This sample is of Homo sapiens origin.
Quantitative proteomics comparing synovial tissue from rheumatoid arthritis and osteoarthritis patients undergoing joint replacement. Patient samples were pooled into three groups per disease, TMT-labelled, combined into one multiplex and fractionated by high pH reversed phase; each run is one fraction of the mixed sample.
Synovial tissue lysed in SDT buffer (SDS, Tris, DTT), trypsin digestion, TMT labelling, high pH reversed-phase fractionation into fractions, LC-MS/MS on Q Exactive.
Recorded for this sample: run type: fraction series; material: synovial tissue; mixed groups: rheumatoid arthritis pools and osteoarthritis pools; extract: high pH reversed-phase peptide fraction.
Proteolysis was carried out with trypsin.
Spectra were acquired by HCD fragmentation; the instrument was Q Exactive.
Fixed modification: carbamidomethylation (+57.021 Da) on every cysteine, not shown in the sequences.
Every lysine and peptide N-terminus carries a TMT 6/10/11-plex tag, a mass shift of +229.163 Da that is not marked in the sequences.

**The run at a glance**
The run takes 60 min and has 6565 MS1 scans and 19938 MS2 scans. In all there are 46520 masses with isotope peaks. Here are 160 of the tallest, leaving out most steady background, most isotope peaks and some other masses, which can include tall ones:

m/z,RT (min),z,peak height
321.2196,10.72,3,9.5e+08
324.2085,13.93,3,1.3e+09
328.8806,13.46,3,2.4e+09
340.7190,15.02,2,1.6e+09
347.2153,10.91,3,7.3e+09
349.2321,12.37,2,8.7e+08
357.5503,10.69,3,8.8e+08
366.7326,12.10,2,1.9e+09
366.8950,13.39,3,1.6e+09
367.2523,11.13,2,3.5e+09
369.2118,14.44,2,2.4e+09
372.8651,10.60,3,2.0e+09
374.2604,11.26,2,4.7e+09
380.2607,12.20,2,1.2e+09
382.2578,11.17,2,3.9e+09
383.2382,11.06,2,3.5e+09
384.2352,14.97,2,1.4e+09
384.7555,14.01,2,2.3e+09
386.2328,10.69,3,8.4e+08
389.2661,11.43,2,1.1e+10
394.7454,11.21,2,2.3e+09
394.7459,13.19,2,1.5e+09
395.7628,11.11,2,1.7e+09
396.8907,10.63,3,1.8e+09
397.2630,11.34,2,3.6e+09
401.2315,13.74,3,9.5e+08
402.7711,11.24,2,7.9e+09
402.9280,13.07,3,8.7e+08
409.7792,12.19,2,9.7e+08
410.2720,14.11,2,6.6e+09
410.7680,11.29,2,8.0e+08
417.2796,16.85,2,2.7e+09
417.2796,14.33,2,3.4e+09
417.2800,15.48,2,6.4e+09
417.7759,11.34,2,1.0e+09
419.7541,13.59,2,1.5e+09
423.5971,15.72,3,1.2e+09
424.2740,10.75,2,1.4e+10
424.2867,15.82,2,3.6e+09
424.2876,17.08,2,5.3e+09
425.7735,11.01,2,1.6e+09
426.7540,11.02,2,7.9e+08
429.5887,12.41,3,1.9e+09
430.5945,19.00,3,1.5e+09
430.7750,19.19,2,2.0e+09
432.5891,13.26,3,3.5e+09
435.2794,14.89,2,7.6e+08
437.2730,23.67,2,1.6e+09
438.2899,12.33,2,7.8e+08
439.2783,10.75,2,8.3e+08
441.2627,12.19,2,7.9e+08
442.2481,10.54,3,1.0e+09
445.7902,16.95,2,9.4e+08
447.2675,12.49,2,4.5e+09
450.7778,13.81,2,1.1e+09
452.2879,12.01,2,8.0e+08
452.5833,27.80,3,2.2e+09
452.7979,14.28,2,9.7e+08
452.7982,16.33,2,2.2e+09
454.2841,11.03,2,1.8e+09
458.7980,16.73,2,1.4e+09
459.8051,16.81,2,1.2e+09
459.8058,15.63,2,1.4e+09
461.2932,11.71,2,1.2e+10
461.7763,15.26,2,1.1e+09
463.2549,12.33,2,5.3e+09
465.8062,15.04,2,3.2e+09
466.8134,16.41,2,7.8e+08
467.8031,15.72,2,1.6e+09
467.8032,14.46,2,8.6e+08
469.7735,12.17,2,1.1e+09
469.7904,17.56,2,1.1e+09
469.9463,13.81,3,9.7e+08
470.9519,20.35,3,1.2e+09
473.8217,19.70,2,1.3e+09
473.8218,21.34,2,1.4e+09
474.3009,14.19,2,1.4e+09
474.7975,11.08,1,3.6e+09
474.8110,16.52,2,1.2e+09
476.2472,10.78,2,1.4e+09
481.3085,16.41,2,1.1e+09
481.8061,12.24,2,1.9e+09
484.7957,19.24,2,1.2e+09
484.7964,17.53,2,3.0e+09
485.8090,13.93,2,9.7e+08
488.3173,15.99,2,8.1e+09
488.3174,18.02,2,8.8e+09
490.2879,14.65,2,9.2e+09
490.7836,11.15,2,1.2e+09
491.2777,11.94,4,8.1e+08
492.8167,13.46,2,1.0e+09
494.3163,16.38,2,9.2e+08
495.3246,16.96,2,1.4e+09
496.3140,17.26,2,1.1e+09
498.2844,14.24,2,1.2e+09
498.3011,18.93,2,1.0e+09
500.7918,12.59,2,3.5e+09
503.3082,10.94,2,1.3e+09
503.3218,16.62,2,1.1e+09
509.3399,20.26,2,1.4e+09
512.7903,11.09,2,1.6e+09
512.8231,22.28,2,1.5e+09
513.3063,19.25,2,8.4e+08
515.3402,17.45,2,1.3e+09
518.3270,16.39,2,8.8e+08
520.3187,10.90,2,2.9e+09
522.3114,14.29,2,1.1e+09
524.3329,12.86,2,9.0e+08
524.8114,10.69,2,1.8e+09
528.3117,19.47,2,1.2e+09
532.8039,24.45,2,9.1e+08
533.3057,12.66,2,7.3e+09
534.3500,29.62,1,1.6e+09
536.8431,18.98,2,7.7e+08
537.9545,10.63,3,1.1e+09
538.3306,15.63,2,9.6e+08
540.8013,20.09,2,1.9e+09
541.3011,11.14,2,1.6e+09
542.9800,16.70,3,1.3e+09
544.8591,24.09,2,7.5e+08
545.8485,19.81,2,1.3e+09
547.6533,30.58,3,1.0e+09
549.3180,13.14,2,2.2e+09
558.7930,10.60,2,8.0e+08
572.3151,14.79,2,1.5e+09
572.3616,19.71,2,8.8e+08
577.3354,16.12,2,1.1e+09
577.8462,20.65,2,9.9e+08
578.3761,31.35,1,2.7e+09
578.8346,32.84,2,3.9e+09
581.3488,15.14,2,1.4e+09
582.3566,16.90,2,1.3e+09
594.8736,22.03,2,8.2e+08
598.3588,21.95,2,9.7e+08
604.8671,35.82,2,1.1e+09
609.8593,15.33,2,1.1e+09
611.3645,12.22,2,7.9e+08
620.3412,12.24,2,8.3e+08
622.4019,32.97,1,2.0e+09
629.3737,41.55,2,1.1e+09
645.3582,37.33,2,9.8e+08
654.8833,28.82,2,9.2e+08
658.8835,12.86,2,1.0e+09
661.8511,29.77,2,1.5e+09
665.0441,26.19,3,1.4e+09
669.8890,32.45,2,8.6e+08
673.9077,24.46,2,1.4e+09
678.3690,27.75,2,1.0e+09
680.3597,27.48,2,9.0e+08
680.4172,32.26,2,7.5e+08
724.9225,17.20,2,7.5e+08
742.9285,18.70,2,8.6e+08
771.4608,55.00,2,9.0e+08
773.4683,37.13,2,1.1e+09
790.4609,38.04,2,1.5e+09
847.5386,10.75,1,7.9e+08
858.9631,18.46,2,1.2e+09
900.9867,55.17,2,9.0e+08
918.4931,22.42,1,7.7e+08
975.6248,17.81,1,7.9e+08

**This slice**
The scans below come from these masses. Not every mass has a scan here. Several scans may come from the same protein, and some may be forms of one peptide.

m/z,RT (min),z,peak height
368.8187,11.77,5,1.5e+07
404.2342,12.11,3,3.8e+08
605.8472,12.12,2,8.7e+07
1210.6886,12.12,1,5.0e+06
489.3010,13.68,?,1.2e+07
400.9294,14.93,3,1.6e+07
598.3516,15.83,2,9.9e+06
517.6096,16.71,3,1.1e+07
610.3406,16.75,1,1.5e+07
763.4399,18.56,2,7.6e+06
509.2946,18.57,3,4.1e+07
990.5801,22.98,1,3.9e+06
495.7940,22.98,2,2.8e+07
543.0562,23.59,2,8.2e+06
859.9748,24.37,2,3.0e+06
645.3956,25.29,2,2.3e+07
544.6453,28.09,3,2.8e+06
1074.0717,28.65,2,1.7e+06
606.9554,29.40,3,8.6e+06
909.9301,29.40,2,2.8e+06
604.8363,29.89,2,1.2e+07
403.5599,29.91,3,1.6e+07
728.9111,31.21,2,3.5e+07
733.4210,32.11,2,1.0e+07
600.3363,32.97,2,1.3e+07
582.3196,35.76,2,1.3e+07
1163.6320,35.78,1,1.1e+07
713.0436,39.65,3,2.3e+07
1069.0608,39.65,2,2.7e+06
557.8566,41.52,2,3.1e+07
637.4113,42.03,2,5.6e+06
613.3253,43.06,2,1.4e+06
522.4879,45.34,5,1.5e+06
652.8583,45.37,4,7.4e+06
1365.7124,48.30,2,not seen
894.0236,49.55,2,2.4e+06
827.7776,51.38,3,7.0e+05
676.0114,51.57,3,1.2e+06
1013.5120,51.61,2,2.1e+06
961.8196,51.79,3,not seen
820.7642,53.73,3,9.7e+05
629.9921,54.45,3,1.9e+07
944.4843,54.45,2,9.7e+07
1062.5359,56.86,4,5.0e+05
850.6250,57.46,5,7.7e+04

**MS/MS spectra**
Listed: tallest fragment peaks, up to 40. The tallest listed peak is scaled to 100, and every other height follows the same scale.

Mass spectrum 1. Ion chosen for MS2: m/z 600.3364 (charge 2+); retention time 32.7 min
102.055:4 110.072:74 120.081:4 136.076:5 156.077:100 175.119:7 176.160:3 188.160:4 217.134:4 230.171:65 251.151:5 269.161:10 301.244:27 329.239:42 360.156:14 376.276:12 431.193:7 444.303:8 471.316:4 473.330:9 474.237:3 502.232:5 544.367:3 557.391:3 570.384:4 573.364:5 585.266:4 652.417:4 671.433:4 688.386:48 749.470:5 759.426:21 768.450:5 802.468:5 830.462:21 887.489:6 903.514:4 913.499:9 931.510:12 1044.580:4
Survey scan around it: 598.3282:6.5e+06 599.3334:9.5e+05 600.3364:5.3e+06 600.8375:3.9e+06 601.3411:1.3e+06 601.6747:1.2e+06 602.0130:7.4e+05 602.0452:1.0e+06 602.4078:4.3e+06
Matched peaks:
y1 +H: 156.077
y2 +L: 269.161
b1 +V: 329.239
b3 +PF: 573.364
b4 +D: 688.386
b5 +A: 759.426
b6 +A: 830.462
b7 +T: 931.510
y2-H2O: 251.151
b7-H2O: 913.499
a1: 301.244
a6: 802.468
a7: 903.514
internal-PFD: 360.156
internal-PFDA: 431.193
internal-PFDAA: 502.232
immonium H: 110.072
immonium F: 120.081
tag ion: 230.171
Call: VPFDAATLH
How sure: 99%
From: Gelsolin (GSN, P06396)

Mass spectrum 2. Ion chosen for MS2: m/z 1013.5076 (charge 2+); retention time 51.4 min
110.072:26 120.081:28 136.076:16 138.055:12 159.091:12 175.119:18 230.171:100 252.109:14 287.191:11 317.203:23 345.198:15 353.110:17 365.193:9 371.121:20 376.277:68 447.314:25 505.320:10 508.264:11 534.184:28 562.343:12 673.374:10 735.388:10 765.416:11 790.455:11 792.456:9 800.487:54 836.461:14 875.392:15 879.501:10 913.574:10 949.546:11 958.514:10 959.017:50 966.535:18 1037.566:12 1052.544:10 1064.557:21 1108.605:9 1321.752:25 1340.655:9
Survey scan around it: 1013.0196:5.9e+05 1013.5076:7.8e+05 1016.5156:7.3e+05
Matched peaks:
y1 +K: 376.277
y2 +A: 447.314
y3 +D: 562.343
y5 +ID: 790.455
y7 +FD: 1052.544
b1 +S: 317.203
b5: 875.392
immonium F: 120.081
immonium W: 159.091
tag ion: 230.171
Call: SPWCDVFDIDDAK
How sure: 99%
From: Multiple inositol polyphosphate phosphatase 1 (MINPP1, Q9UNW1)

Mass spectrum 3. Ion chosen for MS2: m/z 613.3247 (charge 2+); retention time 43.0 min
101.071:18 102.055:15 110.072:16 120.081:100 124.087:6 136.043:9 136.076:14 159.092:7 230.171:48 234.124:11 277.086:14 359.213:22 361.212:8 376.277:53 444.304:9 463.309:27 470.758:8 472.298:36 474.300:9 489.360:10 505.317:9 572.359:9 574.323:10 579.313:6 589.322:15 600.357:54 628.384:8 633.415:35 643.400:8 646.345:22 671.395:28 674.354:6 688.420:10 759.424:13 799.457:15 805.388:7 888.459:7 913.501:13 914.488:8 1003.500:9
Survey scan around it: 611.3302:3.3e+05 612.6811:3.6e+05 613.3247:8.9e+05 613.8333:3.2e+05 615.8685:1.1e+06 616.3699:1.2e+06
Matched peaks:
b1 +E: 359.213
b2 +I: 472.298
b3 +Q: 600.357
b4 +A: 671.395
b5 +Q: 799.457
b6 +N: 913.501
a2: 444.304
a3: 572.359
a4: 643.400
immonium Q: 101.071
immonium E: 102.055
immonium F: 120.081
tag ion: 230.171
Call: EIQAQNFF
How sure: 98%
From: N-acetyl-D-glucosamine kinase (NAGK, Q9UJ70)

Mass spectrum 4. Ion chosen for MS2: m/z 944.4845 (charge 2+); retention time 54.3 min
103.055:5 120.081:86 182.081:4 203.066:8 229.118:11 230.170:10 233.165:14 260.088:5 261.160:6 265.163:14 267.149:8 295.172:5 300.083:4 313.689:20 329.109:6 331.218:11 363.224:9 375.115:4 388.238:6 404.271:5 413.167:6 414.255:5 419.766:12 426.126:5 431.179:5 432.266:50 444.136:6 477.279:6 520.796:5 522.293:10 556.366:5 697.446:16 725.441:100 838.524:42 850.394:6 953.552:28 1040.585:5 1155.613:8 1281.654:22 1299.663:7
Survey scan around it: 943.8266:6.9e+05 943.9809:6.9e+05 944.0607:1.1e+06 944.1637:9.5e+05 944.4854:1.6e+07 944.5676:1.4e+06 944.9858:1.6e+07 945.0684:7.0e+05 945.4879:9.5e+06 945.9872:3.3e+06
Matched peaks:
y1 +Y: 182.081
b1 +T: 331.218
b2 +T: 432.266
b5 +PPV: 725.441
b6 +L: 838.524
b7 +D: 953.552
b8 +S: 1040.585
b9 +D: 1155.613
b11 +GS: 1299.663
b2-H2O: 414.255
b11-H2O: 1281.654
a2: 404.271
a5: 697.446
internal-DS: 203.066
internal-LD: 229.118
internal-FL-CO: 233.165
internal-SDG: 260.088
internal-FL: 261.160
internal-DSDG: 375.115
internal-LDSD: 431.179
internal-PPVLD: 522.293
immonium F: 120.081
tag ion: 230.170
Call: TTPPVLDSDGSFFLY
How sure: 99%
From: Immunoglobulin heavy constant gamma 4 (IGHG4, P01861) (or a close relative)

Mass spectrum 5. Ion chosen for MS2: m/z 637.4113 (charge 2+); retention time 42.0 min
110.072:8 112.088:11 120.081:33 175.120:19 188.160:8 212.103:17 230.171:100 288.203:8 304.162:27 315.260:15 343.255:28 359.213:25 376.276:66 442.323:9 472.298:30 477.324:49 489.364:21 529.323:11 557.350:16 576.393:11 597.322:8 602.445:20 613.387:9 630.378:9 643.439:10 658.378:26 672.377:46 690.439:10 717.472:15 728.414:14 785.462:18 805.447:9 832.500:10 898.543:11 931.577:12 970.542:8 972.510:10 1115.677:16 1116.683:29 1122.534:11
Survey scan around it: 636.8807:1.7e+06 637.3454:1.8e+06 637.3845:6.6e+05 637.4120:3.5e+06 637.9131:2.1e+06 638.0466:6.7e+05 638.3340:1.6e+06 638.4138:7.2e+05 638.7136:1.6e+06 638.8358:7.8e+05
Matched peaks:
y1 +K: 376.276
y2 +L: 489.364
y3 +I: 602.445
y4 +D: 717.472
y5 +D: 832.500
b1 +L: 343.255
b2 +V: 442.323
b3 +D: 557.350
b4 +D: 672.377
b5 +I: 785.462
b6 +L: 898.543
a1: 315.260
tag ion: 230.171
Call: LVDDILK
How sure: 99%
From: Ras-related protein Rab-12 (RAB12, Q6IQ22)
Probably mixed in: ELWFSDDPNVTK, 3+, precursor 637.01. Ions: b2 472.298, y2 477.324, y3 576.393, b3 658.378, y4 690.439, b4 805.447, b7 1122.534

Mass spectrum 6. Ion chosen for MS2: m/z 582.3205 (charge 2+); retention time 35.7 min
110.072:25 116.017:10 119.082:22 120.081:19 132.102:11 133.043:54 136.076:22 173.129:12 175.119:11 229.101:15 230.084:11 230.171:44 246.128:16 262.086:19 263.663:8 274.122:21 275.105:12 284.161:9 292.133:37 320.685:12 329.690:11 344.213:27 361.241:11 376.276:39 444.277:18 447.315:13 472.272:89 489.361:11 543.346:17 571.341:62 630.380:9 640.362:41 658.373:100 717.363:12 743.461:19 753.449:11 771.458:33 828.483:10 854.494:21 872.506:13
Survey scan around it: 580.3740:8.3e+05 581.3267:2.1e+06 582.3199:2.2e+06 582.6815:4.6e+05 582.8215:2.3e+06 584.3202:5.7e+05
Matched peaks:
y1 +L: 132.102
y2 +C: 292.133
b1 +N: 344.213
b2 +Q: 472.272
b3 +V: 571.341
b4 +S: 658.373
b5 +L: 771.458
b6 +T: 872.506
y2-H2O: 274.122
b4-H2O: 640.362
b5-H2O: 753.449
b6-H2O: 854.494
a2: 444.277
a3: 543.346
a4: 630.380
a5: 743.461
internal-TC: 262.086
immonium C(cam): 133.043
tag ion: 230.171
Call: NQVSLTCL
How sure: 99%
From: Immunoglobulin heavy constant gamma 4 (IGHG4, P01861) (or a close relative)

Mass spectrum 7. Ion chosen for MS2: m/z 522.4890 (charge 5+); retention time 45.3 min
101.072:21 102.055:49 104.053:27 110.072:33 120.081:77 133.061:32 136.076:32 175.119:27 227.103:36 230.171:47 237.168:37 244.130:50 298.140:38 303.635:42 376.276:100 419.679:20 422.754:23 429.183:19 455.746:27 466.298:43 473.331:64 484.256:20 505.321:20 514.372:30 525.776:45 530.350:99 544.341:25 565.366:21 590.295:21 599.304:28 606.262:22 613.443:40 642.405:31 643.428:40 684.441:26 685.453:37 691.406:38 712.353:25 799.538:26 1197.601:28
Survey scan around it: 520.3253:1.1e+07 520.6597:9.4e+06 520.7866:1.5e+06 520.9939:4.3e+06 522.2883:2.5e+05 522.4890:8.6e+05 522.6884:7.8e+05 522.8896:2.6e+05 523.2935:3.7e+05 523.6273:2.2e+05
Matched peaks:
y1 +K: 376.276
y2 +P: 473.331
y2++: 237.168
y3 +G: 530.350
b2 +VH: 466.298
b3 +V: 565.366
b6++ +SEE: 455.746
b7++ +G: 484.256
b9 +TE: 1197.601
b9++: 599.304
b11++ +PE: 712.353
b8-H2O++: 525.776
b9-H2O++: 590.295
internal-EP: 227.103
internal-PEA: 298.140
internal-PEAM: 429.183
immonium Q: 101.072
immonium E: 102.055
immonium M: 104.053
immonium H: 110.072
tag ion: 230.171
Call: VHVSEEGTEPEAMLQVLGPK
How sure: 99%
From: Gelsolin (GSN, P06396)

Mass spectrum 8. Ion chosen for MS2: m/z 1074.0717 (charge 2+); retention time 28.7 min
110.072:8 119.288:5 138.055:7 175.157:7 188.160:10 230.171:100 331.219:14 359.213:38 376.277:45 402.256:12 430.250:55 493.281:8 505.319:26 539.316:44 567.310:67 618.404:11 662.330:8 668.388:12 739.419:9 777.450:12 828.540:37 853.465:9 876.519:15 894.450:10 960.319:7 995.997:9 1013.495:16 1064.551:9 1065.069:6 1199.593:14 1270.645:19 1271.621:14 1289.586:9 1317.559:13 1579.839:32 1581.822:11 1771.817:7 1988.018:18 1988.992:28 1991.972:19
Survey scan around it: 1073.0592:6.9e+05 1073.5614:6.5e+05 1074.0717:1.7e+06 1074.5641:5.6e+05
Matched peaks:
y1 +K: 376.277
y2 +E: 505.319
y3 +Y: 668.388
y4 +A: 739.419
y5 +N: 853.465
y6 +C: 1013.495
y8 +SV: 1199.593
y9 +A: 1270.645
y12 +PLV: 1579.839
b1 +E: 359.213
b2 +A: 430.250
b3 +H: 567.310
b5 +PL: 777.450
b6 +V: 876.519
a1: 331.219
a2: 402.256
a3: 539.316
precursor-NH3++: 1065.069
immonium H: 110.072
tag ion: 230.171
Call: EAHPLVASVCNAYEK isolated at M+1
How sure: 99%
From: Perilipin-1 (PLIN1, O60240)

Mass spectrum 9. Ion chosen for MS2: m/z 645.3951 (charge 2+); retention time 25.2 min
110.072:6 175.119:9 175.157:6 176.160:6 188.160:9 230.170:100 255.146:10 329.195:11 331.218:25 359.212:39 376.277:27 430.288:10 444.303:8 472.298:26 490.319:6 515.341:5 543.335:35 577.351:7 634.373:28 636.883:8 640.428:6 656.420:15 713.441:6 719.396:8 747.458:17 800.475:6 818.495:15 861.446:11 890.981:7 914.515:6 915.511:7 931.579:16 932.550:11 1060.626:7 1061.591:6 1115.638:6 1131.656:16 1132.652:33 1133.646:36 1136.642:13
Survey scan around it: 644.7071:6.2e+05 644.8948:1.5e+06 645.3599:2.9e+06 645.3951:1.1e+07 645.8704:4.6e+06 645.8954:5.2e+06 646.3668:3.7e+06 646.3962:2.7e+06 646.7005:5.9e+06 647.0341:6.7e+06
Matched peaks:
y1 +K: 376.277
y2 +N: 490.319
y3 +S: 577.351
y4 +G: 634.373
y5 +L: 747.458
y6 +A: 818.495
y7 +L: 931.579
b1 +E: 359.212
b2 +L: 472.298
b3 +A: 543.335
b4 +L: 656.420
b5 +G: 713.441
b6 +S: 800.475
b7 +N: 914.515
a1: 331.218
a2: 444.303
a3: 515.341
precursor-NH3++: 636.883
tag ion: 230.170
b7 M+1: 915.511
Call: ELALGSNK
How sure: 99%
From: Ribonuclease inhibitor (RNH1, P13489)

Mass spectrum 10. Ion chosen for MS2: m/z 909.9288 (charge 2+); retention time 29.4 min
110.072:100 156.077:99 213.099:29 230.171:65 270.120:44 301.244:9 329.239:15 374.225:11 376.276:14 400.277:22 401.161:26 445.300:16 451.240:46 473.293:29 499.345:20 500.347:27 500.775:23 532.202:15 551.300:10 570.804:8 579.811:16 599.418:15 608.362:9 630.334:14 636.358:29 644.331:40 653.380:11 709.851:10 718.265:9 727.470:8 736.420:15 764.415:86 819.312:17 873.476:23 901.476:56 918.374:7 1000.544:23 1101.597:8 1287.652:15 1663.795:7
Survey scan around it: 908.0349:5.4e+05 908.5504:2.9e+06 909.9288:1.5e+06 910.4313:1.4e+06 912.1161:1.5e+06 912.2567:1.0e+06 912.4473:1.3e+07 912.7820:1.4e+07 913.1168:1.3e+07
Matched peaks:
y1 +H: 156.077
y2 +G: 213.099
y3 +G: 270.120
y4 +M: 401.161
y5 +M: 532.202
y7 +GE: 718.265
y8 +T: 819.312
y9 +V: 918.374
b2 +SG: 374.225
b3 +V: 473.293
b4 +Y: 636.358
b5 +Q: 764.415
b6 +H: 901.476
b7 +V: 1000.544
b7++: 500.775
b8 +T: 1101.597
b8++: 551.300
b9++ +G: 579.811
b10 +E: 1287.652
b10++: 644.331
b11++ +M: 709.851
b9-H2O++: 570.804
a3: 445.300
a4: 608.362
a5: 736.420
a6: 873.476
immonium H: 110.072
tag ion: 230.171
Call: SGVYQHVTGEMMGGH
How sure: 99%
From: Cathepsin B (CTSB, P07858)

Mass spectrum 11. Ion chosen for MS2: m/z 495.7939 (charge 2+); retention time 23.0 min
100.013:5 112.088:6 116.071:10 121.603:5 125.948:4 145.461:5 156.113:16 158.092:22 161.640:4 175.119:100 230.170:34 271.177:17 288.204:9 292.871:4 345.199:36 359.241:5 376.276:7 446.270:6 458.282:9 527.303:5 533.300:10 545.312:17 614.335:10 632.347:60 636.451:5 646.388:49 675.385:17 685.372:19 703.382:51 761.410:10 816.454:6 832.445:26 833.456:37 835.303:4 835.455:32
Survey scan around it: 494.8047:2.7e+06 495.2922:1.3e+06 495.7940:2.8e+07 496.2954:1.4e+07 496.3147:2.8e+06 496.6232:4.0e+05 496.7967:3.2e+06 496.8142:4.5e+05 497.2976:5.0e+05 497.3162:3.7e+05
Matched peaks:
y1 +R: 175.119
y2 +L: 288.204
y3 +A: 359.241
y4 +S: 446.270
y5 +S: 533.300
y6 +I: 646.388
b1 +D: 345.199
b2 +I: 458.282
b3 +S: 545.312
b4 +S: 632.347
b5 +A: 703.382
b6 +L: 816.454
y1-NH3: 158.092
y2-NH3: 271.177
b3-H2O: 527.303
b4-H2O: 614.335
b5-H2O: 685.372
a5: 675.385
immonium R-NH3: 112.088
tag ion: 230.170
Call: DISSALR
How sure: 99%
From: Ribonuclease inhibitor (RNH1, P13489)

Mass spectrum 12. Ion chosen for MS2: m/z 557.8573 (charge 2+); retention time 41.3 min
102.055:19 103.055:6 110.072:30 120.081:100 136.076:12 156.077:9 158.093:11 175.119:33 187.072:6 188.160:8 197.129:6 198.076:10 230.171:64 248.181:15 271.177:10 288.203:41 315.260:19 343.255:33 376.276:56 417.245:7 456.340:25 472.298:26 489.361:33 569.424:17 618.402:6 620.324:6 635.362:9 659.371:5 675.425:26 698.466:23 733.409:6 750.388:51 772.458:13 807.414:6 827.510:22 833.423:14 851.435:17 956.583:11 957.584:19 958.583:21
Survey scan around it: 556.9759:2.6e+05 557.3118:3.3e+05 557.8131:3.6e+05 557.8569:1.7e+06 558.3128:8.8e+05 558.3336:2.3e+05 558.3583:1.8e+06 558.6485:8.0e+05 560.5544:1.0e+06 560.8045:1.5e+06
Matched peaks:
y1 +R: 175.119
y2 +L: 288.203
y3 +E: 417.245
y5 +IE: 659.371
y6 +L: 772.458
b1 +I: 343.255
b2 +L: 456.340
b3 +I: 569.424
b4 +E: 698.466
b5 +E: 827.510
y1-NH3: 158.093
y2-NH3: 271.177
a1: 315.260
immonium E: 102.055
tag ion: 230.171
Call: ILIEELR
How sure: 30%
Other candidates: LILEELR, probability 30%; LLLEELR, probability 30%
The I/L forms fit the peaks equally well.
From: N-acetyl-D-glucosamine kinase (NAGK, Q9UJ70) (or a close relative)

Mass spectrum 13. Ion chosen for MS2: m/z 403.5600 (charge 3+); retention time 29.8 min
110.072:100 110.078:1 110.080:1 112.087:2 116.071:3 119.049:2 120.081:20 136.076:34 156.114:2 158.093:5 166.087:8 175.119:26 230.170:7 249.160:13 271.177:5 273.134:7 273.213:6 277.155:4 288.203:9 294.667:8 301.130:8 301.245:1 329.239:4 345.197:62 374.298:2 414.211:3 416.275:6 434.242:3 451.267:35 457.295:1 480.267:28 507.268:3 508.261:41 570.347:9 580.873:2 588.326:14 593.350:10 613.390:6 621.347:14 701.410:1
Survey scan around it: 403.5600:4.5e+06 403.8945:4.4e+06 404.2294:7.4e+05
Matched peaks:
y1 +R: 175.119
y2 +I: 288.203
y3 +Y: 451.267
y4 +H: 588.326
y4++: 294.667
y5 +L: 701.410
b1 +D: 345.197
b2 +Y: 508.261
b3 +L: 621.347
y1-NH3: 158.093
y2-NH3: 271.177
y3-NH3: 434.242
a2: 480.267
a3: 593.350
internal-YL-CO: 249.160
internal-HY-CO: 273.134
internal-YL: 277.155
internal-HY: 301.130
internal-YLH: 414.211
immonium H: 110.072
immonium R-NH3: 112.087
immonium Y: 136.076
tag ion: 230.170
Call: DYLHYIR
How sure: 99%
From: Small ribosomal subunit protein uS17 (RPS11, P62280)

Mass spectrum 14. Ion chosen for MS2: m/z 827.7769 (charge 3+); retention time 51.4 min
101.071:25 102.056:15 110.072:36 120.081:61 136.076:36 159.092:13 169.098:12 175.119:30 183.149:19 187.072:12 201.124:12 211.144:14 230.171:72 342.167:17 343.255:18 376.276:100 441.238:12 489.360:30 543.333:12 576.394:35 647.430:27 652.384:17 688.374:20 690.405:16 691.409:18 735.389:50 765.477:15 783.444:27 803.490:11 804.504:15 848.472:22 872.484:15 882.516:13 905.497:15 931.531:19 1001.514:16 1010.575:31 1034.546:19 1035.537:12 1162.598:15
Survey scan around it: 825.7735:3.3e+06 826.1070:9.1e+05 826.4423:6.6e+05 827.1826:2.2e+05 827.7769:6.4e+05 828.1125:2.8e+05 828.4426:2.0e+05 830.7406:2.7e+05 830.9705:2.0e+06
Matched peaks:
y1 +K: 376.276
y2 +L: 489.360
y3 +S: 576.394
y4 +A: 647.430
b4: 735.389
b5 +I: 848.472
b6 +G: 905.497
b7 +E: 1034.546
b8 +Q: 1162.598
immonium Q: 101.071
immonium E: 102.056
immonium Y: 136.076
tag ion: 230.171
Call: NLYDIGEQLDSEDLASLK
How sure: 98%
From: Caspase-8 (CASP8, Q14790)

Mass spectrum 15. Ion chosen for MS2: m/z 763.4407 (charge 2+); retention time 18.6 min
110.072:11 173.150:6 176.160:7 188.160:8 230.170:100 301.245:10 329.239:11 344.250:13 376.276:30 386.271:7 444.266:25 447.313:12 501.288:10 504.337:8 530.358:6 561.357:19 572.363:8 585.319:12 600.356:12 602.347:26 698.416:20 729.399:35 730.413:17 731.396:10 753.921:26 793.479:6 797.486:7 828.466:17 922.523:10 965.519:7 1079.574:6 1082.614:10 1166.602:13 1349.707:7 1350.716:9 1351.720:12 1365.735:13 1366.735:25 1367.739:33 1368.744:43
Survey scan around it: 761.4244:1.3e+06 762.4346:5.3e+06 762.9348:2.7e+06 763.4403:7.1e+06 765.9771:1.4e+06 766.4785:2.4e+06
Matched peaks:
y1 +K: 376.276
y2 +A: 447.313
y3 +N: 561.357
y4 +H: 698.416
y5 +V: 797.486
y8 +GVE: 1082.614
b1 +V: 329.239
b2 +D: 444.266
b3 +G: 501.288
b4 +V: 600.356
b5 +E: 729.399
b6 +V: 828.466
b7 +H: 965.519
b8 +N: 1079.574
a1: 301.245
a4: 572.363
immonium H: 110.072
tag ion: 230.170
Call: VDGVEVHNAK
How sure: 99%
From: Immunoglobulin heavy constant gamma 4 (IGHG4, P01861) (or a close relative)

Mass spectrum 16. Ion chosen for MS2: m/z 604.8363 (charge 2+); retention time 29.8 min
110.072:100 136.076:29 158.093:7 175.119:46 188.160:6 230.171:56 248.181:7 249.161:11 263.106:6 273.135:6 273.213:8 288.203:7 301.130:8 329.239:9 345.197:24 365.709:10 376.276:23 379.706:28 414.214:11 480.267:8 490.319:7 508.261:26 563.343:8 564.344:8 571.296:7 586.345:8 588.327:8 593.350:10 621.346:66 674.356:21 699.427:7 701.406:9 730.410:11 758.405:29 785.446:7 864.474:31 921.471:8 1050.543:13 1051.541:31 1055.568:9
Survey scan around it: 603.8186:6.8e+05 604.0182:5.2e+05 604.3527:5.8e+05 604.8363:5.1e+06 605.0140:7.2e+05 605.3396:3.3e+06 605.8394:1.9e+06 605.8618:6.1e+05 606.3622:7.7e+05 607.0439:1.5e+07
The same neutral mass as scan 13, at another charge and at about the same time. Shared peaks include scan 13's b1, b2, b3, y1, y2, y4 and y5.
Matched peaks:
y1 +R: 175.119
y2 +I: 288.203
y4 +HY: 588.327
y5 +L: 701.406
y6 +Y: 864.474
b1 +D: 345.197
b2 +Y: 508.261
b3 +L: 621.346
b4 +H: 758.405
b4++: 379.706
b5 +Y: 921.471
y1-NH3: 158.093
y4-NH3: 571.296
a2: 480.267
a3: 593.350
a4: 730.410
internal-HY-CO: 273.135
internal-HY: 301.130
internal-YLH: 414.214
immonium H: 110.072
immonium Y: 136.076
tag ion: 230.171
Call: DYLHYIR
How sure: 99%
From: Small ribosomal subunit protein uS17 (RPS11, P62280)

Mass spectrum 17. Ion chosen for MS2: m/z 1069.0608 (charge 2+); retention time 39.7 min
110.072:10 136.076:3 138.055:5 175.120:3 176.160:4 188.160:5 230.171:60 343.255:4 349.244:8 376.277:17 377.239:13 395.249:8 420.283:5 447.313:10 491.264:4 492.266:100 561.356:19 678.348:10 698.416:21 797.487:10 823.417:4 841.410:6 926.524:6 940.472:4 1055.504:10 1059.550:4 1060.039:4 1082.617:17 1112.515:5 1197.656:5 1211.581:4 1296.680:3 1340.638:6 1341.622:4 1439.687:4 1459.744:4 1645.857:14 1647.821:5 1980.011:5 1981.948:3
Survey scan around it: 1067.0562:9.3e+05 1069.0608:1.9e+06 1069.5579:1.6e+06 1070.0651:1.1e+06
Compared with scan 15, this peptide measures about 611.24 Da heavier. Recurring here: that scan's y1, y2, y3, y4, y5 and y8. Shifted by that mass: scan 15's b1 to 940.472 (b5 here), b2 to 1055.504 (b6 here), b5 to 1340.638 (b9 here).
Matched peaks:
y1 +K: 376.277
y2 +A: 447.313
y3 +N: 561.356
y4 +H: 698.416
y5 +V: 797.487
y6 +E: 926.524
y8 +GV: 1082.617
y12: 1645.857
b1 +F: 377.239
b2 +N[Deamidated]: 492.266
b3 +W: 678.348
b4 +Y: 841.410
b5 +V: 940.472
b6 +D: 1055.504
b9 +GVE: 1340.638
a1: 349.244
immonium H: 110.072
immonium Y: 136.076
tag ion: 230.171
Call: FN[Deamidated]WYVDGVEVHNAK
How sure: 99%
From: Immunoglobulin heavy constant gamma 4 (IGHG4, P01861) (or a close relative)

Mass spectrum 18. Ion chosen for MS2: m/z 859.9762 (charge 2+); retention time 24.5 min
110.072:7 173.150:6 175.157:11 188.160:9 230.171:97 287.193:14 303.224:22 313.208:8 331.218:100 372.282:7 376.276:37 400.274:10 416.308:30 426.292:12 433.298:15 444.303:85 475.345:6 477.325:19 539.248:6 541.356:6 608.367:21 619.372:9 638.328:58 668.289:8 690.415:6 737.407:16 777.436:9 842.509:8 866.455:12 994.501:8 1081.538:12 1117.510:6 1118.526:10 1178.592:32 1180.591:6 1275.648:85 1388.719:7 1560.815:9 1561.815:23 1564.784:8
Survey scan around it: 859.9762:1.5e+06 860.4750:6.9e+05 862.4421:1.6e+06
Matched peaks:
y1 +K: 376.276
y2 +T: 477.325
y3 +M: 608.367
y4 +E: 737.407
y5 +E: 866.455
y6 +Q: 994.501
y7 +S: 1081.538
y8 +P: 1178.592
y9 +P: 1275.648
y9++: 638.328
y10 +L: 1388.719
b1 +T: 331.218
b2 +L: 444.303
b3 +P: 541.356
b2-H2O: 426.292
a1: 303.224
a2: 416.308
internal-PPSQE: 539.248
internal-PPSQEE: 668.289
tag ion: 230.171
Call: TLPPSQEEMTK
How sure: 99%
From: Immunoglobulin heavy constant gamma 4 (IGHG4, P01861)

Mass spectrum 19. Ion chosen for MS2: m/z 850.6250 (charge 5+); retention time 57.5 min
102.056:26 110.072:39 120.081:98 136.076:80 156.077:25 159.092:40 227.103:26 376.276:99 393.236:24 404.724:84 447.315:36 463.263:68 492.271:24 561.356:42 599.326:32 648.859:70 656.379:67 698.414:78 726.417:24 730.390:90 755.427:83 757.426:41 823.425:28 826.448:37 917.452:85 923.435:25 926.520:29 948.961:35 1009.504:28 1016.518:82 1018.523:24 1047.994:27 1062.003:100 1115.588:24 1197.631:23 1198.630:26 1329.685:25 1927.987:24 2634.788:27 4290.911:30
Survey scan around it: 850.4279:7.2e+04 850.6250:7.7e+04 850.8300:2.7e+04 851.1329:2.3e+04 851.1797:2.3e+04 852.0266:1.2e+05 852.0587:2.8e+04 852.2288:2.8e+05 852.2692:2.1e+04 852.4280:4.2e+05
Matched peaks:
y1 +K: 376.276
y2 +A: 447.315
y3 +N: 561.356
y4 +H: 698.414
y6 +EV: 926.520
y9 +DGV: 1197.631
y9++: 599.326
y10++ +V: 648.859
y11++ +Y: 730.390
y12++ +W: 823.425
y15++ +QFN[Deamidated]: 1018.523
b4: 656.379
b5 +T: 757.426
b6 +C: 917.452
b7 +V: 1016.518
b8 +V: 1115.588
b10 +VD: 1329.685
y15-H2O++: 1009.504
internal-PE: 227.103
immonium E: 102.056
immonium H: 110.072
immonium F: 120.081
immonium Y: 136.076
immonium W: 159.092
y9 M+1: 1198.630
Call: TPEVTCVVVDVSQEDPEVQFN[Deamidated]WYVDGVEVHNAK isolated at M+1
How sure: 50%
Other candidates: TPEVTCVVVDVSQEDPEVQFNWYVDGVEVHNAK isolated at M+2, probability 15%; TPEVTCVVVDVSQ[Deamidated]EDPEVQFNWYVDGVEVHNAK isolated at M+1, probability 10%; TPEVTCVVVDVSQEDPEVQ[Deamidated]FNWYVDGVEVHNAK isolated at M+1, probability 10%
A deamidated peptide is hard to tell from a heavier isotope of the unmodified one.
From: Immunoglobulin heavy constant gamma 4 (IGHG4, P01861)

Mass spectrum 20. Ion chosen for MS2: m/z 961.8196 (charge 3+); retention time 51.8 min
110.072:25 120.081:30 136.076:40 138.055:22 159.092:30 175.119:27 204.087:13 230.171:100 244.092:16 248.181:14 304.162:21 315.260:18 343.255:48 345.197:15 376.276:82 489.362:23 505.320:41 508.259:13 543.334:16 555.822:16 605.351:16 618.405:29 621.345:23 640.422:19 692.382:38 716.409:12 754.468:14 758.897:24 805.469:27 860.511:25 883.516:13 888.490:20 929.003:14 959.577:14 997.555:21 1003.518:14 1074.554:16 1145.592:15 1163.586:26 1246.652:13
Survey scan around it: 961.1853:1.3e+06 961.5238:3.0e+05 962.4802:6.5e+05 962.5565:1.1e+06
Matched peaks: -
Call: unassigned

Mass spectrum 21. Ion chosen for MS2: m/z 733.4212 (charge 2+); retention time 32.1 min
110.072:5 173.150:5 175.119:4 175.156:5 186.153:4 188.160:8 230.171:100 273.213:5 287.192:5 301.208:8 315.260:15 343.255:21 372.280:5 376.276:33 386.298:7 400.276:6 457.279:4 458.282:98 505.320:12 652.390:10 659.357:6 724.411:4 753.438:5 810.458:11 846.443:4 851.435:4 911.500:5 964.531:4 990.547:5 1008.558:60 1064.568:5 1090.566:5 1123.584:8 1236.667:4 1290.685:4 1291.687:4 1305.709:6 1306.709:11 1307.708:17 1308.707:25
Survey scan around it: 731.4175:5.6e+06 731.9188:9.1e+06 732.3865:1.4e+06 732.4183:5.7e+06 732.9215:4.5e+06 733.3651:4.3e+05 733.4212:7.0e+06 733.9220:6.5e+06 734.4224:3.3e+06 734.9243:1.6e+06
Matched peaks:
y1 +K: 376.276
y2 +E: 505.320
y3 +F: 652.390
y4 +T: 753.438
y5 +G: 810.458
y6 +T: 911.500
y7 +P: 1008.558
y8 +D: 1123.584
b1 +L: 343.255
b2 +D: 458.282
b8: 1090.566
y7-H2O: 990.547
a1: 315.260
precursor-H2O++: 724.411
tag ion: 230.171
Call: LDPTGTFEK
How sure: 99%
From: 2,4-dienoyl-CoA reductase [(3E)-enoyl-CoA-producing], mitochondrial (DECR1, Q16698)

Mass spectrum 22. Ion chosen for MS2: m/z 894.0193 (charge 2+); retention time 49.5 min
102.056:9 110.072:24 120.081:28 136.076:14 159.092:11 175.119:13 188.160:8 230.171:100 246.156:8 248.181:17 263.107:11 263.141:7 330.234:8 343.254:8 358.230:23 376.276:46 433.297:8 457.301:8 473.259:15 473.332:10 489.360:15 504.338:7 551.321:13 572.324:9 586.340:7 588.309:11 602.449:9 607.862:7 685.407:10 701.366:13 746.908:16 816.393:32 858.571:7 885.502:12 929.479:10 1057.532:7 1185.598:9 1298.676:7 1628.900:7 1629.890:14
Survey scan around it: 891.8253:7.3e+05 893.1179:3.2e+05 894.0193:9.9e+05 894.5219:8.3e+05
Matched peaks:
y1 +K: 376.276
y2 +L: 489.360
y3 +L: 602.449
y5 +QQ: 858.571
b1 +Q: 358.230
b2 +V: 457.301
b3 +E: 586.340
b4 +D: 701.366
b5 +D: 816.393
b6 +I: 929.479
b7 +Q: 1057.532
b8 +Q: 1185.598
b9 +L: 1298.676
a1: 330.234
precursor-NH3++: 885.502
immonium E: 102.056
tag ion: 230.171
Call: QVEDDIQQLLK
How sure: 99%
From: 26S proteasome regulatory subunit 7 (PSMC2, P35998)

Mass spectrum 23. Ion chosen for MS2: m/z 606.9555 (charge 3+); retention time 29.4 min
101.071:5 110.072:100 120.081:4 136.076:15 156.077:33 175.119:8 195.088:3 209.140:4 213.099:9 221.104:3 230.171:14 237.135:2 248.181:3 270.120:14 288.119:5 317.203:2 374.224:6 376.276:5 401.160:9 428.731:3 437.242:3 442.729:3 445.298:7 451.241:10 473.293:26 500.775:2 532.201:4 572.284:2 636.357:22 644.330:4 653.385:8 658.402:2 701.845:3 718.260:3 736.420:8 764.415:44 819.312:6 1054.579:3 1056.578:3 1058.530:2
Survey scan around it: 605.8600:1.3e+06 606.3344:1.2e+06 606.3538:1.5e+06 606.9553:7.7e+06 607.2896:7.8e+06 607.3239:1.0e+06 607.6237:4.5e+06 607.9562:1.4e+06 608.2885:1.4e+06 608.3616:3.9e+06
Same neutral mass as scan 10, in a different charge state and at about the same time. Shared peaks include scan 10's b10++, y1, y2, y3, y4, y5, y7 and y8.
Matched peaks:
y1 +H: 156.077
y2 +G: 213.099
y3 +G: 270.120
y4 +M: 401.160
y5 +M: 532.201
y7 +GE: 718.260
y8 +T: 819.312
b1 +S: 317.203
b2 +G: 374.224
b3 +V: 473.293
b4 +Y: 636.357
b5 +Q: 764.415
b6++ +H: 451.241
b7++ +V: 500.775
b10++ +TGE: 644.330
y2-H2O: 195.088
b6-NH3++: 442.729
a3: 445.298
a5: 736.420
internal-HV-CO: 209.140
internal-HV: 237.135
internal-TGE: 288.119
immonium Q: 101.071
immonium H: 110.072
immonium Y: 136.076
tag ion: 230.171
Call: SGVYQHVTGEMMGGH
How sure: 99%
From: Cathepsin B (CTSB, P07858)

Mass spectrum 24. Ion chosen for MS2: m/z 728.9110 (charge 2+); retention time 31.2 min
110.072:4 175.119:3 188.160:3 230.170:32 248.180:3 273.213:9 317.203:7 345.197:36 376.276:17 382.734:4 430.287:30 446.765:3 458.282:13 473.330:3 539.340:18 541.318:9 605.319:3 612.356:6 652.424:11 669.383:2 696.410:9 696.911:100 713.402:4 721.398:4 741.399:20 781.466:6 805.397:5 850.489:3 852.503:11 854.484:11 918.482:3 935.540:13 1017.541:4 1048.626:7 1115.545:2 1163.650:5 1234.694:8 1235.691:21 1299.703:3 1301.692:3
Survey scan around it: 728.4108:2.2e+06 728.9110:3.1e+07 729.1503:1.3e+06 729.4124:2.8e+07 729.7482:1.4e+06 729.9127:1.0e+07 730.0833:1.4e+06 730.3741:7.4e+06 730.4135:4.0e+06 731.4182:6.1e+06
Matched peaks:
y1 +K: 376.276
y2 +Y: 539.340
y3 +I: 652.424
y4 +E: 781.466
y5 +A: 852.503
b1 +D: 345.197
b2 +I: 458.282
b3 +M[Oxidation]: 605.319
b5 +AE: 805.397
b6 +I: 918.482
y6-CH4SO: 935.540
y7-CH4SO: 1048.626
b3-CH4SO: 541.318
b4-CH4SO: 612.356
b5-CH4SO: 741.399
b6-CH4SO: 854.484
b7-CH4SO: 1017.541
a1: 317.203
a2: 430.287
precursor-CH4SO++: 696.911
tag ion: 230.170
Call: DIM[Oxidation]AEIYK
How sure: 99%
From: Cathepsin B (CTSB, P07858)

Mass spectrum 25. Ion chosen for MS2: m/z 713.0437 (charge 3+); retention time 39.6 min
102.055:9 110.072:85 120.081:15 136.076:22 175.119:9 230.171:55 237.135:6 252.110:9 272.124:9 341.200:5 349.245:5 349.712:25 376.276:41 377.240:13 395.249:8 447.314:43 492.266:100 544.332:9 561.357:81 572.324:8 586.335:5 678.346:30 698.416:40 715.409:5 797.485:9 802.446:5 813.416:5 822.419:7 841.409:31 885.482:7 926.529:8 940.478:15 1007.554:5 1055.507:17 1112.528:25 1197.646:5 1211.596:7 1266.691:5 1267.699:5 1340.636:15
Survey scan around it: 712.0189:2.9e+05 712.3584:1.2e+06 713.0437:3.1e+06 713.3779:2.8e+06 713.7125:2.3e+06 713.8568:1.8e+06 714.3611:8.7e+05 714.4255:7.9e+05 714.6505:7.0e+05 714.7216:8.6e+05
The same neutral mass as scan 17, at another charge and at about the same time. Recurring here: scan 17's b6, b9, y1, y2, y3, y4, y5 and y6.
Matched peaks:
y1 +K: 376.276
y2 +A: 447.314
y3 +N: 561.357
y4 +H: 698.416
y4++: 349.712
y5 +V: 797.485
y6 +E: 926.529
y9 +DGV: 1197.646
b1 +F: 377.240
b2 +N[Deamidated]: 492.266
b3 +W: 678.346
b4 +Y: 841.409
b5 +V: 940.478
b6 +D: 1055.507
b7 +G: 1112.528
b8 +V: 1211.596
b9 +E: 1340.636
y3-NH3: 544.332
y4-NH3++: 341.200
a1: 349.245
a4: 813.416
internal-VH: 237.135
internal-HN: 252.110
internal-VDG: 272.124
immonium E: 102.055
immonium H: 110.072
immonium F: 120.081
immonium Y: 136.076
tag ion: 230.171
Call: FN[Deamidated]WYVDGVEVHNAK
How sure: 99%
From: Immunoglobulin heavy constant gamma 4 (IGHG4, P01861) (or a close relative)

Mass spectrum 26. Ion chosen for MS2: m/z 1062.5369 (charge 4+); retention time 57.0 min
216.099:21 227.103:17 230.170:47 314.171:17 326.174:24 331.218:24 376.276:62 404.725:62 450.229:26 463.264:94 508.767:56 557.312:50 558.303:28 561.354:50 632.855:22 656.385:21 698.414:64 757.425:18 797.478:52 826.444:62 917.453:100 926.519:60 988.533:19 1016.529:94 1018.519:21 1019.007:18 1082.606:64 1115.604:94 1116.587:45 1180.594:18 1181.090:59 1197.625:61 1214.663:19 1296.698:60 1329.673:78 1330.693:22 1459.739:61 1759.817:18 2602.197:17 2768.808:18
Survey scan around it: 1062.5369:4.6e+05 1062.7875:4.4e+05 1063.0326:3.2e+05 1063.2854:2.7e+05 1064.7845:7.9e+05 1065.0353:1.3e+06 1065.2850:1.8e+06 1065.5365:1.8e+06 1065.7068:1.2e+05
Compared with scan 15, the neutral mass is about 2721.25 Da heavier. Shared peaks include scan 15's y1, y3, y4, y5 and y8.
Matched peaks:
y1 +K: 376.276
y3 +NA: 561.354
y4 +H: 698.414
y5 +V: 797.478
y6 +E: 926.519
y8 +GV: 1082.606
y9 +D: 1197.625
y10 +V: 1296.698
y18++: 1180.594
b1 +T: 331.218
b3 +PE: 557.312
b4 +V: 656.385
b5 +T: 757.425
b6 +C: 917.453
b7 +V: 1016.529
b8 +V: 1115.604
b9 +V: 1214.663
b10 +D: 1329.673
a7: 988.533
internal-SQ: 216.099
internal-PE: 227.103
internal-VVD: 314.171
tag ion: 230.170
Call: TPEVTCVVVDVSQEDPEVQFNWYVDGVEVHNAK
How sure: 99%
From: Immunoglobulin heavy constant gamma 4 (IGHG4, P01861)

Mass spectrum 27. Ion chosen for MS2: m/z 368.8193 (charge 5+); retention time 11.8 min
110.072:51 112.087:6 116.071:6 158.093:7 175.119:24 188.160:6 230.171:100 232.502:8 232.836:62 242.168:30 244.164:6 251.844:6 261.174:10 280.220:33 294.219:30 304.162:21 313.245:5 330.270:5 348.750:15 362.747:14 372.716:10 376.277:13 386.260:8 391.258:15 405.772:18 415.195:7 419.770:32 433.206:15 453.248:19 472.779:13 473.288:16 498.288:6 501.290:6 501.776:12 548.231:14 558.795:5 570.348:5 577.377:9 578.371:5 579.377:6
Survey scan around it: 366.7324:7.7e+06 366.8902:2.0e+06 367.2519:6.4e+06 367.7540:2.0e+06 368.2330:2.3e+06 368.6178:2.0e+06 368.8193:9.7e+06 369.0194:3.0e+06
Matched peaks:
y1 +R: 175.119
y2 +E: 304.162
y3 +E: 433.206
y4 +D: 548.231
y5++ +K: 453.248
y6++ +P: 501.776
y8++ +GG: 558.795
b1++ +K: 294.219
b2++ +H: 362.747
b2+++: 242.168
b3++ +G: 391.258
b3+++: 261.174
b4++ +G: 419.770
y1-NH3: 158.093
y3-H2O: 415.195
internal-PKD: 570.348
immonium H: 110.072
immonium R-NH3: 112.087
tag ion: 230.171
Call: KHGGPKDEER
How sure: 99%
From: Superoxide dismutase [Cu-Zn] (SOD1, P00441)

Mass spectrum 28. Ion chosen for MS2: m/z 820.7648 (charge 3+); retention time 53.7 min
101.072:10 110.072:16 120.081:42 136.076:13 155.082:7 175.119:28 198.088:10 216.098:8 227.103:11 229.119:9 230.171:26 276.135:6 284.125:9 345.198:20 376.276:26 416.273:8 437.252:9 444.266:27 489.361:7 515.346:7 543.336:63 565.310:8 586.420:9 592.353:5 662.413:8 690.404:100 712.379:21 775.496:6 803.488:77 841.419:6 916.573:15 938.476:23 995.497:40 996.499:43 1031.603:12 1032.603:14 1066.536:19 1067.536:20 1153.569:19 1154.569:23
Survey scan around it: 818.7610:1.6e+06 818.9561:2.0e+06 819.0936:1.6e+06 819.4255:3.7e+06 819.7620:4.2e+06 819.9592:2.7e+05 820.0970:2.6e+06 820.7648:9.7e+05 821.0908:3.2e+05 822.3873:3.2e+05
Matched peaks: -
Call: unassigned
Several fragments fit a peptide of similar m/z: DVVFLIDGSQSAGPEFQYVR, 3+, precursor 819.43. Ions: y1 175.119, y3 437.252, b2 444.266, b3 543.336, y4 565.310, b4 690.404, y5 712.379, b5 803.488, y6 841.419, b6 916.573, y7 938.476, y8 995.497, b7 1031.603, y9 1066.536, y10 1153.569

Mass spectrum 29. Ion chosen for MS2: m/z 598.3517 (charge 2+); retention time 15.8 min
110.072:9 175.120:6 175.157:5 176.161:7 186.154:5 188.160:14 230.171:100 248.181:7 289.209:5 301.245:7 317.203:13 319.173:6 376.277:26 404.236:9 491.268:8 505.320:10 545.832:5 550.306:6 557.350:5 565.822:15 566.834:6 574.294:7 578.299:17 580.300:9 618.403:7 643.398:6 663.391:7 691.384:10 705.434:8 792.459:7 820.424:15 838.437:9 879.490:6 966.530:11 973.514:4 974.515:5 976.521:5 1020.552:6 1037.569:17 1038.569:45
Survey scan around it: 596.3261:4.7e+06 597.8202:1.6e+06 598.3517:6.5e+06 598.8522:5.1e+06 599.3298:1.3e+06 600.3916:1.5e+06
Matched peaks:
y1 +K: 376.277
y4 +EIS: 705.434
y5 +S: 792.459
y6 +S: 879.490
b1 +S: 317.203
b2 +S: 404.236
b3 +S: 491.268
b6 +EIS: 820.424
a1: 289.209
tag ion: 230.171
Call: SSSEISK
How sure: 85%
From: Sodium channel protein type 8 subunit alpha (SCN8A, Q9UQD0)

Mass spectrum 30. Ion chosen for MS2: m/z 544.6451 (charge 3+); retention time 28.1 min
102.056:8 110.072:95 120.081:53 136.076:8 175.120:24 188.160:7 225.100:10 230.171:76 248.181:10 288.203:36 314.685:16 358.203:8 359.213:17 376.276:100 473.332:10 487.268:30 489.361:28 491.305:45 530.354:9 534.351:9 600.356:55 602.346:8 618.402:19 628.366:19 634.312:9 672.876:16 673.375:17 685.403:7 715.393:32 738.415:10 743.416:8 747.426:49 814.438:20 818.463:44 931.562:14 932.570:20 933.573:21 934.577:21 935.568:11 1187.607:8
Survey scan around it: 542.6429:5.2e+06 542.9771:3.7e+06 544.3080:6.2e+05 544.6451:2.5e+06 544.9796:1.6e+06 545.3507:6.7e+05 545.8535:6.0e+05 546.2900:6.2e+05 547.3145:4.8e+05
Matched peaks:
y1 +K: 376.276
y2 +D: 491.305
y3 +H: 628.366
y3++: 314.685
y4 +S: 715.393
y4++: 358.203
b1 +E: 359.213
b2 +Q: 487.268
b3 +L: 600.356
b4 +F: 747.426
b5 +A: 818.463
internal-SH: 225.100
immonium E: 102.056
immonium H: 110.072
immonium F: 120.081
tag ion: 230.171
Call: EQLFAVSHDK
How sure: 99%
From: Presequence protease, mitochondrial (PITRM1, Q5JRX3)

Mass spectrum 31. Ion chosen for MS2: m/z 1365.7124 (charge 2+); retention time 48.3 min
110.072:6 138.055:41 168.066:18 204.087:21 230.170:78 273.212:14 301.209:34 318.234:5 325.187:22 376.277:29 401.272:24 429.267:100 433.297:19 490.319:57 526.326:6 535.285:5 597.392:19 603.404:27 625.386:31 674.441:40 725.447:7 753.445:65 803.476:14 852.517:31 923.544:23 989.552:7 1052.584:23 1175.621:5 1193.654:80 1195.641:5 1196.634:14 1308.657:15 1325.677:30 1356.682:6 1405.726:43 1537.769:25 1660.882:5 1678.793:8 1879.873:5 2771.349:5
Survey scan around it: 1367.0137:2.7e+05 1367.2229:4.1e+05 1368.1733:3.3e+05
Matched peaks:
y1 +K: 376.277
y2 +G: 433.297
y3 +G: 490.319
y4 +L: 603.404
y5 +A: 674.441
y6 +E: 803.476
y7 +W: 989.552
y9 +GF: 1193.654
y10 +D: 1308.657
y11 +P: 1405.726
b1 +A: 301.209
b2 +Q: 429.267
b3 +P: 526.326
b4 +V: 625.386
b5 +Q: 753.445
b6 +V: 852.517
b7 +A: 923.544
b8 +E: 1052.584
b10 +GS: 1196.634
b11 +E: 1325.677
b13 +PD: 1537.769
y9-H2O: 1175.621
a1: 273.212
a2: 401.272
a4: 597.392
a5: 725.447
precursor-H2O++: 1356.682
internal-QPV: 325.187
tag ion: 230.170
Call: AQPVQVAEGSEPDGFWEALGGK
How sure: 99%
From: Gelsolin (GSN, P06396)

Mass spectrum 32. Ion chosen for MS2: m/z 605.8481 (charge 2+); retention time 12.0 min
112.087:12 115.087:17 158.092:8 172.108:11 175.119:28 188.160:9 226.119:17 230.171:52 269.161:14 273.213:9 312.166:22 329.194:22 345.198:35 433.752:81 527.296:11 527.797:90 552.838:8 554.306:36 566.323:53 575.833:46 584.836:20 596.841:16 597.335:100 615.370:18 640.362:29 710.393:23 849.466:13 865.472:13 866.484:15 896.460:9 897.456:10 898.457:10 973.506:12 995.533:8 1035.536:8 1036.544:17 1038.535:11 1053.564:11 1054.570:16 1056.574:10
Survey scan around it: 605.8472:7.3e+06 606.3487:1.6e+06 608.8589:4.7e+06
Matched peaks:
y1 +R: 175.119
y3 +PG: 329.194
y5 +PQ: 554.306
y8++ +VGR: 433.752
b1 +D: 345.198
y1-NH3: 158.092
y3-NH3: 312.166
y8-NH3: 849.466
b4-NH3: 640.362
b6-NH3: 865.472
precursor-H2O++: 596.841
precursor-NH3++: 597.335
internal-PQ: 226.119
immonium R-NH3: 112.087
tag ion: 230.171
Call: DVGRPQPGR
How sure: 99%
From: Transgelin-2 (TAGLN2, P37802)

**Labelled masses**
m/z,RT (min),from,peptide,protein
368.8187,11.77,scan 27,KHGGPKDEER,SOD1
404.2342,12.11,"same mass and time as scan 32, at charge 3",DVGRPQPGR,TAGLN2
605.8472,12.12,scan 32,DVGRPQPGR,TAGLN2
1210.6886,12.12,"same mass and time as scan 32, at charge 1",DVGRPQPGR,TAGLN2
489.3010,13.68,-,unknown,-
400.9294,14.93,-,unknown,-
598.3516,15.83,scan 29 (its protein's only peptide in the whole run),SSSEISK,SCN8A (rests on one peptide)
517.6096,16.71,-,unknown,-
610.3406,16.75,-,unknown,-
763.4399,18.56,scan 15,VDGVEVHNAK,IGHG4 (or a close relative)
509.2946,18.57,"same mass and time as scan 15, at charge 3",VDGVEVHNAK,IGHG4 (or a close relative)
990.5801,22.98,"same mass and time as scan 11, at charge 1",DISSALR,RNH1
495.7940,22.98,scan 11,DISSALR,RNH1
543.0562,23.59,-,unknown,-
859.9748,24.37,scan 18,TLPPSQEEMTK,IGHG4
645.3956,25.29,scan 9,ELALGSNK,RNH1
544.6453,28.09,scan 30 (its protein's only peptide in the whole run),EQLFAVSHDK,PITRM1 (rests on one peptide)
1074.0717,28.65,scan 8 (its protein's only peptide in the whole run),EAHPLVASVCNAYEK isolated at M+1,PLIN1 (rests on one peptide)
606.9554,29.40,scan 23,SGVYQHVTGEMMGGH,CTSB
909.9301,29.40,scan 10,SGVYQHVTGEMMGGH,CTSB
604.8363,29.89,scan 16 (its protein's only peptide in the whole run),DYLHYIR,RPS11 (rests on one peptide)
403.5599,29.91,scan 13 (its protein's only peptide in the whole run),DYLHYIR,RPS11 (rests on one peptide)
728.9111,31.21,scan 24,DIM[Oxidation]AEIYK,CTSB
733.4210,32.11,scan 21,LDPTGTFEK,DECR1
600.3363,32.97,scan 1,VPFDAATLH,GSN
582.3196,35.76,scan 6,NQVSLTCL,IGHG4 (or a close relative)
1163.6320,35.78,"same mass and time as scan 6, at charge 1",NQVSLTCL,IGHG4 (or a close relative)
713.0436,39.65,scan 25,FN[Deamidated]WYVDGVEVHNAK,IGHG4 (or a close relative)
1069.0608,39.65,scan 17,FN[Deamidated]WYVDGVEVHNAK,IGHG4 (or a close relative)
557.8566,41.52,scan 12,ILIEELR (I or L uncertain),NAGK (or a close relative)
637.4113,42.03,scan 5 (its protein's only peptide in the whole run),LVDDILK,RAB12 (rests on one peptide)
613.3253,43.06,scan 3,EIQAQNFF,NAGK
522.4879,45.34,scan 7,VHVSEEGTEPEAMLQVLGPK,GSN
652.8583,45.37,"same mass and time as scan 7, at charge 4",VHVSEEGTEPEAMLQVLGPK,GSN
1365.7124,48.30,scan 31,AQPVQVAEGSEPDGFWEALGGK,GSN
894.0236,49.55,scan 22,QVEDDIQQLLK,PSMC2
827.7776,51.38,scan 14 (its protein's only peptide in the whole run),NLYDIGEQLDSEDLASLK,CASP8 (rests on one peptide)
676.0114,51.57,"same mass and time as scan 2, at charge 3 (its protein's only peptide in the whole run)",SPWCDVFDIDDAK,MINPP1 (rests on one peptide)
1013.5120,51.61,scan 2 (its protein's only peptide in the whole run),SPWCDVFDIDDAK,MINPP1 (rests on one peptide)
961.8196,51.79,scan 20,unknown,-
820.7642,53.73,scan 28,unknown,-
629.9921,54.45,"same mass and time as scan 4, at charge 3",TTPPVLDSDGSFFLY,IGHG4 (or a close relative)
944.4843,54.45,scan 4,TTPPVLDSDGSFFLY,IGHG4 (or a close relative)
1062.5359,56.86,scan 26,TPEVTCVVVDVSQEDPEVQFNWYVDGVEVHNAK,IGHG4
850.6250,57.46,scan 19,TPEVTCVVVDVSQEDPEVQFN[Deamidated]WYVDGVEVHNAK isolated at M+1 (uncertain),IGHG4

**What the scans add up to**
- Scans 1, 7 and 31: 3 peptides of Gelsolin (GSN, P06396). These scans cover residues 258-277, 420-428 and 627-648 of its 782 residues.
- Scans 3 and 12: 2 peptides of N-acetyl-D-glucosamine kinase (NAGK, Q9UJ70). These scans cover residues 86-92 and 292-299 of its 344 residues. 1 of the peptides could also come from a close relative.
- Scans 4, 6, 15, 17, 18, 19, 25 and 26: 6 peptides of Immunoglobulin heavy constant gamma 4 (IGHG4, P01861). These scans cover residues 136-168, 230-248 and 273-287 of its 396 residues. 4 of the peptides could also come from a close relative.
- Scans 9 and 11: 2 peptides of Ribonuclease inhibitor (RNH1, P13489). These scans cover residues 47-53 and 231-238 of its 461 residues.
- Scans 10, 23 and 24: 2 peptides of Cathepsin B (CTSB, P07858). These scans cover residues 238-245 and 264-278 of its 339 residues.